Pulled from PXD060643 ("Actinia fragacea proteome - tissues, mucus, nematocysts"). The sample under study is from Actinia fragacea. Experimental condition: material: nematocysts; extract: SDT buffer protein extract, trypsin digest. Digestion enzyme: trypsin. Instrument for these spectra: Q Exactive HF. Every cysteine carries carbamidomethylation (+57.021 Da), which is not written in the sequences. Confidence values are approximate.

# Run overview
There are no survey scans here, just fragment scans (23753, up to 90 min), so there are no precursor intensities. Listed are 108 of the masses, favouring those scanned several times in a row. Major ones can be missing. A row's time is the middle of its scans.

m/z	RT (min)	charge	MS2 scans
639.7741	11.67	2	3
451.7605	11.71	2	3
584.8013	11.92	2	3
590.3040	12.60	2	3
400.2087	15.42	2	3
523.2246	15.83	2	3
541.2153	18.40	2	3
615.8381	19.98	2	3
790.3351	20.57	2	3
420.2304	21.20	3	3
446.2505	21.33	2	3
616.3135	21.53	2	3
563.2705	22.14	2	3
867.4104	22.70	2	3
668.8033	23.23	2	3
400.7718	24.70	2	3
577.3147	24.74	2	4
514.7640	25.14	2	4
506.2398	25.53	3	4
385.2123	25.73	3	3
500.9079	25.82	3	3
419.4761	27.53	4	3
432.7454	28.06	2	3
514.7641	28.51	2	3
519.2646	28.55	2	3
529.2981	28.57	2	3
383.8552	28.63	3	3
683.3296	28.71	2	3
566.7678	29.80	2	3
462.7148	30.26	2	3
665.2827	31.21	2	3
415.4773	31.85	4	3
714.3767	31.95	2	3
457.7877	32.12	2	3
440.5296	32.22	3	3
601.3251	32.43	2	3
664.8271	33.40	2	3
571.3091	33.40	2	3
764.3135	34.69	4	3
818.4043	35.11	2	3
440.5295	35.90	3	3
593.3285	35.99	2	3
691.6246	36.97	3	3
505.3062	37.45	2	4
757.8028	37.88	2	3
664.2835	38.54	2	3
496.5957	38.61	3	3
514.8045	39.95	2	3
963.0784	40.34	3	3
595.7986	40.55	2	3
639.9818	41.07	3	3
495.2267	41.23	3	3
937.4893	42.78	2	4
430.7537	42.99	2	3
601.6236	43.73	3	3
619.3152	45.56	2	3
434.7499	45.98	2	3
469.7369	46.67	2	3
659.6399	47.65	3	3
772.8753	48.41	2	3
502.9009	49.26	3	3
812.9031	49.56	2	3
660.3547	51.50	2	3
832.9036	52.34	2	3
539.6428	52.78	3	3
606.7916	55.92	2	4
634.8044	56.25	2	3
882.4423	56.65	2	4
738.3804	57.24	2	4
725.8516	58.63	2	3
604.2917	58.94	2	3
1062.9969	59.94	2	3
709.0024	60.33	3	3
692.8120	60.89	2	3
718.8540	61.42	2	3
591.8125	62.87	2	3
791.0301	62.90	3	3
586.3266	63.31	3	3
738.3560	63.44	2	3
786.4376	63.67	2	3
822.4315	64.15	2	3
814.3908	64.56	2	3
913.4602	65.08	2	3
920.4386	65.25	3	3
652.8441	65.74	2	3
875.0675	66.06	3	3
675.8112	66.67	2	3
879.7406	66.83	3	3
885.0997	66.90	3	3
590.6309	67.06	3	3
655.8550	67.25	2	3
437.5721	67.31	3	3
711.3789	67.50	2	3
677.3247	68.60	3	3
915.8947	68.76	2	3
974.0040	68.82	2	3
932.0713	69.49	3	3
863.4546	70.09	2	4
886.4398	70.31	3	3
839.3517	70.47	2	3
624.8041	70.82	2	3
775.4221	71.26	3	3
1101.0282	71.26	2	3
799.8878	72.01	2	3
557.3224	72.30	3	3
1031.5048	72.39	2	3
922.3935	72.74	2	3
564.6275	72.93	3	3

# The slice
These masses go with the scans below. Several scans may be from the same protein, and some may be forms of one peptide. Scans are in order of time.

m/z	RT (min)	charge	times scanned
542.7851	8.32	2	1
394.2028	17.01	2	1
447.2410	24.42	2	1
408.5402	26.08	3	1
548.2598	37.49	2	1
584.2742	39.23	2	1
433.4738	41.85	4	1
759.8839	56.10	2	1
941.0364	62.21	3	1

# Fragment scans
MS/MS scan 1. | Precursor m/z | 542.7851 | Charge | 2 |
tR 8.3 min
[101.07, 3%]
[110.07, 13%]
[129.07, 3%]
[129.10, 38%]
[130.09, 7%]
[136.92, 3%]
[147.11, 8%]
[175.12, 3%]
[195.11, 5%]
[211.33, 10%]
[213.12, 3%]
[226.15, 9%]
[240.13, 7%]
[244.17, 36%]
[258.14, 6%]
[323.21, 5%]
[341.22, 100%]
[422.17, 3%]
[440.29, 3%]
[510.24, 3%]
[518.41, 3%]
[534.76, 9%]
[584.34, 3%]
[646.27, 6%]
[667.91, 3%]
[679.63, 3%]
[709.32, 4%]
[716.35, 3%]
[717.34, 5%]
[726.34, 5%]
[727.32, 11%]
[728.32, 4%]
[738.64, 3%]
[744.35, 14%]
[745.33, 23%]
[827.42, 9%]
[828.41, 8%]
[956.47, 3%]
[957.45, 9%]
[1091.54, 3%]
Explained peaks: y_1 +K at 147.11; y_2 +P at 244.17; y_3 +P at 341.22; y_4 +V at 440.29; y_6 +GS at 584.34; y_8 +EN at 827.42; y_9 +E at 956.47; b_2 +KE at 258.14; b_7 at 744.35; y_1-H2O at 129.10; y_1-NH3 at 130.09; y_2-H2O at 226.15; y_3-H2O at 323.21; b_2-H2O at 240.13; b_7-H2O at 726.34; b_7-NH3 at 727.32; a_7 at 716.35; int PP at 195.11
Likeliest peptide: KEENGSVPPK (0.99)
Source protein: Failed axon connections homolog (LOC116292858, A0A6P8HM51, Actinia tenebrosa)

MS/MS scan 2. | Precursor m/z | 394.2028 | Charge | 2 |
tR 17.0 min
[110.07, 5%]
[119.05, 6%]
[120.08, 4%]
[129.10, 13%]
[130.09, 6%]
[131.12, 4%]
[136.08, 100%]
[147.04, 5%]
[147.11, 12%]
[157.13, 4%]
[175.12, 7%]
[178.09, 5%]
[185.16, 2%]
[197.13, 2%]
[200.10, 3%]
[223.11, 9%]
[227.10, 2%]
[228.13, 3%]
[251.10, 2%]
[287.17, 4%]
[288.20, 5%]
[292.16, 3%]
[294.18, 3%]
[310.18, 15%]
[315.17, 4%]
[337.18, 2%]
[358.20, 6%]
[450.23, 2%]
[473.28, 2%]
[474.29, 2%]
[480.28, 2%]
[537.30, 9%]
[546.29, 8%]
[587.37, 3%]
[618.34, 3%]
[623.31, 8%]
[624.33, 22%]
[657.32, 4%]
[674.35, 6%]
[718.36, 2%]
Explained peaks: y_1 +K at 147.11; y_2 +Y at 310.18; y_4 +GI at 480.28; y_5 +G at 537.30; y_6 +S at 624.33; b_2 +YS at 251.10; y_1-H2O at 129.10; y_1-NH3 at 130.09; y_2-H2O at 292.16; a_2 at 223.11; int GGI at 228.13; int SGGI at 315.17; immonium Y at 136.08
Likeliest peptide: YSGGIYK (0.99)
Source protein: cathepsin X (LOC116298646, A0A6P8I3A7, Actinia tenebrosa)

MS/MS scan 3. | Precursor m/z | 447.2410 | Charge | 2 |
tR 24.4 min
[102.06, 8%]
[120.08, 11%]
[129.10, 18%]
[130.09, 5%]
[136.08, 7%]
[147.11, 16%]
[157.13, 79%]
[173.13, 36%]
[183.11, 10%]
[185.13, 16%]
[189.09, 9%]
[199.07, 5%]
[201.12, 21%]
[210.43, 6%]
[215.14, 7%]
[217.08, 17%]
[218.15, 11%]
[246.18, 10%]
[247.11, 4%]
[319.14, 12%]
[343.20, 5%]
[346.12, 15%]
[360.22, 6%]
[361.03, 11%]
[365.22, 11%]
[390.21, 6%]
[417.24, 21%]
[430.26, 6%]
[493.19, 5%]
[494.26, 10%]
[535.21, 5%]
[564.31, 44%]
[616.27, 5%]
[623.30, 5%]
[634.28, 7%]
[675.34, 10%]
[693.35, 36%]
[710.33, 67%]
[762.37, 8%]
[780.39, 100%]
Explained peaks: y_1 +K at 147.11; y_2 +V at 246.18; y_3 +N at 360.22; y_4 +G at 417.24; y_5 +F at 564.31; y_6 +E at 693.35; y_7 +S at 780.39; b_2 +IS at 201.12; y_1-H2O at 129.10; y_1-NH3 at 130.09; y_3-NH3 at 343.20; y_6-H2O at 675.34; y_7-H2O at 762.37; b_2-H2O at 183.11; a_2 at 173.13; int SE-CO at 189.09; int SE-H2O at 199.07; int SE at 217.08; int FGN at 319.14; immonium E at 102.06; immonium F at 120.08
Likeliest peptide: ISEFGNVK (0.99)
Source protein: cathepsin X (LOC116298646, A0A6P8I3A7, Actinia tenebrosa)
Further peaks fit a co-eluting peptide: AISEEFAK, charge 2, m/z 447.73; its peaks: b_2 at 185.13; y_2 at 218.15; y_3 at 365.22; y_4 at 494.26; y_5 at 623.30; y_6 at 710.33

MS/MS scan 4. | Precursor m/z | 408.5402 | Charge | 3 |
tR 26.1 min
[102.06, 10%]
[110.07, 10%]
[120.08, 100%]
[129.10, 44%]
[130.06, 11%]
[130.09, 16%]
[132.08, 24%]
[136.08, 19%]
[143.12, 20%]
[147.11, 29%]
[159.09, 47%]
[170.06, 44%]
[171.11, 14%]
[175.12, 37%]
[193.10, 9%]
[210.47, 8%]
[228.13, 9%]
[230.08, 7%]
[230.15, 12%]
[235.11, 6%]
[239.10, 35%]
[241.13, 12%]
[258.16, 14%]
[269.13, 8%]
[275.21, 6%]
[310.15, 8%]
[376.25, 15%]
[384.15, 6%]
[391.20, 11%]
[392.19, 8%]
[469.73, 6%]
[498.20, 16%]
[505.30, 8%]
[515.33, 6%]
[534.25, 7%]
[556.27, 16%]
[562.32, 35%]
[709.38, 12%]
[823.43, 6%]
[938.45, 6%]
Explained peaks: y_1 +K at 147.11; y_2 +K at 275.21; y_3 +T at 376.25; y_4 +E at 505.30; y_5 +G at 562.32; y_6 +F at 709.38; y_7 +N at 823.43; y_8 +D at 938.45; y_8++ at 469.73; y_1-H2O at 129.10; y_1-NH3 at 130.09; b_4-NH3 at 498.20; a_2 at 258.16; int DN at 230.08; int TK at 230.15; immonium E at 102.06; immonium F at 120.08; immonium W at 159.09
Likeliest peptide: WVDNFGETKK (0.99)
Source protein: Failed axon connections homolog (LOC116292858, A0A6P8HM51, Actinia tenebrosa)

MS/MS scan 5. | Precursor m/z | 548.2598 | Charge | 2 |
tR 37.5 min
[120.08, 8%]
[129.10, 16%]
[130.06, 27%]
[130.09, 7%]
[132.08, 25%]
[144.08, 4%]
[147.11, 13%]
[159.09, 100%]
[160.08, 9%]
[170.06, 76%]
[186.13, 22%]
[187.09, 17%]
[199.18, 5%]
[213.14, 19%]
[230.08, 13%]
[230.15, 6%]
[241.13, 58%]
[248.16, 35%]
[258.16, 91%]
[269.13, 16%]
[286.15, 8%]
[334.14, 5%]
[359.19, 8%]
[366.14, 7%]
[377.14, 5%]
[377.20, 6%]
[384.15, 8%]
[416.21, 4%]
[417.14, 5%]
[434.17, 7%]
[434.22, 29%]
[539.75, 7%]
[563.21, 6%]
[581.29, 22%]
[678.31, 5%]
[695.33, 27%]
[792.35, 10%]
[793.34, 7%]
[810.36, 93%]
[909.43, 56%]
Against scan 4, the neutral mass is about 128.09 Da lighter. Recurring here: that scan's y_1. Moved by the same mass: scan 4's y_3 to 248.16 (y_2 here), y_4 to 377.20 (y_3 here), y_5 to 434.22 (y_4 here), y_6 to 581.29 (y_5 here), y_7 to 695.33 (y_6 here).
Explained peaks: y_1 +K at 147.11; y_2 +T at 248.16; y_3 +E at 377.20; y_4 +G at 434.22; y_5 +F at 581.29; y_6 +N at 695.33; y_7 +D at 810.36; y_8 +V at 909.43; b_2 +WV at 286.15; y_1-H2O at 129.10; y_1-NH3 at 130.09; y_2-H2O at 230.15; y_3-H2O at 359.19; y_4-H2O at 416.21; y_6-NH3 at 678.31; y_7-H2O at 792.35; y_7-NH3 at 793.34; a_2 at 258.16; prec-NH3++ at 539.75; int DN at 230.08; int FGE at 334.14; int DNF at 377.14; int DNFG at 434.17; immonium F at 120.08; immonium W at 159.09
Likeliest peptide: WVDNFGETK (0.99)
Source protein: Failed axon connections homolog (LOC116292858, A0A6P8HM51, Actinia tenebrosa)

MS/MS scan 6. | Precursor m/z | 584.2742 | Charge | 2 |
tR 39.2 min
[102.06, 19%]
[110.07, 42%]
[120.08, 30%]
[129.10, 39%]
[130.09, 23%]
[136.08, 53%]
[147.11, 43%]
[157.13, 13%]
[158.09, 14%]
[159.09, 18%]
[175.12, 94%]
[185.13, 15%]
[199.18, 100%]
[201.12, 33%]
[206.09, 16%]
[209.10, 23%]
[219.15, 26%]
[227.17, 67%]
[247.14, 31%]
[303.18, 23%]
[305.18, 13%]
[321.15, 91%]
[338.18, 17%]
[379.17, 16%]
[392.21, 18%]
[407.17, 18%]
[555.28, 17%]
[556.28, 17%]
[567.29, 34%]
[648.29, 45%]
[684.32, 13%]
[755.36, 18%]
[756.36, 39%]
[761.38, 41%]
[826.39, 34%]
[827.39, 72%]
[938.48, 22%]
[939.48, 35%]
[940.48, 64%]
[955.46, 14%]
Explained peaks: y_1 +R at 175.12; y_2 +Q at 303.18; y_5 +SEE at 648.29; y_6 +L at 761.38; y_8 +GH at 955.46; b_4 at 407.17; y_1-NH3 at 158.09; a_4 at 379.17; int HLS at 338.18; immonium E at 102.06; immonium H at 110.07
Likeliest peptide: PDGHLSEEQR (0.99)
Source protein: Failed axon connections homolog (LOC116292858, A0A6P8HM51, Actinia tenebrosa)

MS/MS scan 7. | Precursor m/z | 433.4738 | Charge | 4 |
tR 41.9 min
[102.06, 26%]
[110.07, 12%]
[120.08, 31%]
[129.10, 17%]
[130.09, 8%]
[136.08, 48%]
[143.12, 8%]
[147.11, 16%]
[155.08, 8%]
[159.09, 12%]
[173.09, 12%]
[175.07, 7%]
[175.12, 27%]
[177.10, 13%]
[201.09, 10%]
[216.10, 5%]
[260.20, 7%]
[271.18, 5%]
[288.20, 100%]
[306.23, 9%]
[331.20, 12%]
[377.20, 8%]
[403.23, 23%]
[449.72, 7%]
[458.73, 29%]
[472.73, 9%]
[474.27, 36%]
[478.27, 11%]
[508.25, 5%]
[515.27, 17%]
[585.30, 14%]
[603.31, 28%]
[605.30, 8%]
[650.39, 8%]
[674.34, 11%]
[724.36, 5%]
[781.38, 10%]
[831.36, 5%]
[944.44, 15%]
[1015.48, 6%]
Explained peaks: y_1 +R at 175.12; y_2 +L at 288.20; y_3 +D at 403.23; y_4 +A at 474.27; y_5 +E at 603.31; y_6 +A at 674.34; b_6 at 724.36; b_8 +YG at 944.44; b_8++ at 472.73; y_2-NH3 at 271.18; y_5-H2O at 585.30; int AE-CO at 173.09; int AE at 201.09; immonium E at 102.06; immonium H at 110.07; immonium Y at 136.08
Likeliest peptide: HTKDEIYGIAEADLR (0.99)
Source protein: Failed axon connections homolog (LOC116292858, A0A6P8HM51, Actinia tenebrosa)

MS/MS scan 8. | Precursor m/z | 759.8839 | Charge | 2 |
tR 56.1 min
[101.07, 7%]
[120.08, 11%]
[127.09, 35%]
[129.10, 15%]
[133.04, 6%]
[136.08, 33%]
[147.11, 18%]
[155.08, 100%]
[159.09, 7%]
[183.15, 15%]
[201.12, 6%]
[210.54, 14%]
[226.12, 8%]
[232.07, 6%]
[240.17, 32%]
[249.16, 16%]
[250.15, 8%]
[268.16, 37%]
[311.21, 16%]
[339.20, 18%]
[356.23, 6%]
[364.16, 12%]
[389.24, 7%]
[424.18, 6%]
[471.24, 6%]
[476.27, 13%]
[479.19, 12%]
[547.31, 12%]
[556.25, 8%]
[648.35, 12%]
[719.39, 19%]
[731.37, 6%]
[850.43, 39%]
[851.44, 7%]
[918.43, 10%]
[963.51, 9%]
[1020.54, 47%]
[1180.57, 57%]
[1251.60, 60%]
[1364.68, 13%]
Explained peaks: y_1 +K at 147.11; y_3 +LE at 389.24; y_4 +S at 476.27; y_5 +A at 547.31; y_6 +T at 648.35; y_7 +A at 719.39; y_8 +M at 850.43; y_9 +I at 963.51; y_10 +G at 1020.54; y_11 +C at 1180.57; y_12 +A at 1251.60; y_13 +I at 1364.68; y_14++ +P at 731.37; b_2 +GP at 155.08; b_3 +I at 268.16; b_4 +A at 339.20; b_6 +CG at 556.25; y_1-H2O at 129.10; b_3-H2O at 250.15; a_2 at 127.09; a_3 at 240.17; a_4 at 311.21; int SL at 201.12; int AC at 232.07; immonium C(cam) at 133.04
Likeliest peptide: GPIACGIMATASLEK (0.99)
Source protein: cathepsin X (LOC116298646, A0A6P8I3A7, Actinia tenebrosa)

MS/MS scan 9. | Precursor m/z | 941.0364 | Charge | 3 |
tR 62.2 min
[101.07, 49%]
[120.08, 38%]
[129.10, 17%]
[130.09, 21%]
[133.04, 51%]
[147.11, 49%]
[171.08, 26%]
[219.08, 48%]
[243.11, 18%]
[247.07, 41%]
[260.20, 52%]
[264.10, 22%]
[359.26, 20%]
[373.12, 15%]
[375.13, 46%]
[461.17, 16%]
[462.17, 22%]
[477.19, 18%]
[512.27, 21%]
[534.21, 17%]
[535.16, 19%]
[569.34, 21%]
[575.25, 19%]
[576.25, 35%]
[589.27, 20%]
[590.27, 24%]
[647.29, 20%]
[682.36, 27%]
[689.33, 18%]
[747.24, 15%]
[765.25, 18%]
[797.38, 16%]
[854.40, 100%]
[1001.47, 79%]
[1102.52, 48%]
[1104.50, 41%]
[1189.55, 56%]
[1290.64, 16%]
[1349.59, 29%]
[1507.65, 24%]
Explained peaks: y_1 +K at 147.11; y_2 +I at 260.20; y_3 +V at 359.26; y_5 +CY at 682.36; y_6 +D at 797.38; y_7 +G at 854.40; y_8 +F at 1001.47; y_9 +T at 1102.52; y_10 +S at 1189.55; y_13 +GTC at 1507.65; b_2 +DM at 247.07; b_3 +Q at 375.13; b_4 +C at 535.16; b_6 +TE at 765.25; y_1-H2O at 129.10; y_1-NH3 at 130.09; b_6-H2O at 747.24; a_2 at 219.08; int NQ at 243.11; immonium Q at 101.07; immonium F at 120.08; immonium C(cam) at 133.04
Likeliest peptide: DMQCTEFNQCGTCSTFGDCYVIK (0.99)
Source protein: cathepsin X (LOC116298646, A0A6P8I3A7, Actinia tenebrosa)

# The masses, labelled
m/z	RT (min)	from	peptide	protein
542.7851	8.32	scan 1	KEENGSVPPK	Failed axon connections homolog (A0A6P8HM51)
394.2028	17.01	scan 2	YSGGIYK	cathepsin X (A0A6P8I3A7)
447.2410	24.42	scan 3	ISEFGNVK	cathepsin X (A0A6P8I3A7)
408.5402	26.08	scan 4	WVDNFGETKK	Failed axon connections homolog (A0A6P8HM51)
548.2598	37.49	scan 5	WVDNFGETK	Failed axon connections homolog (A0A6P8HM51)
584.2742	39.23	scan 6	PDGHLSEEQR	Failed axon connections homolog (A0A6P8HM51)
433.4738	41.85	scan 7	HTKDEIYGIAEADLR	Failed axon connections homolog (A0A6P8HM51)
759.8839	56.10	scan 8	GPIACGIMATASLEK	cathepsin X (A0A6P8I3A7)
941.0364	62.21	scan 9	DMQCTEFNQCGTCSTFGDCYVIK	cathepsin X (A0A6P8I3A7)

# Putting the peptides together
- Scans 1, 4, 5, 6 and 7: 5 peptides of Failed axon connections homolog (LOC116292858, A0A6P8HM51, Actinia tenebrosa). These scans cover residues 56-65, 141-150, 173-182 and 215-229 of its 402 residues.
- Scans 2, 3, 8 and 9: 4 peptides of cathepsin X (LOC116298646, A0A6P8I3A7, Actinia tenebrosa). These scans cover residues 155-177, 184-191 and 204-225 of its 298 residues.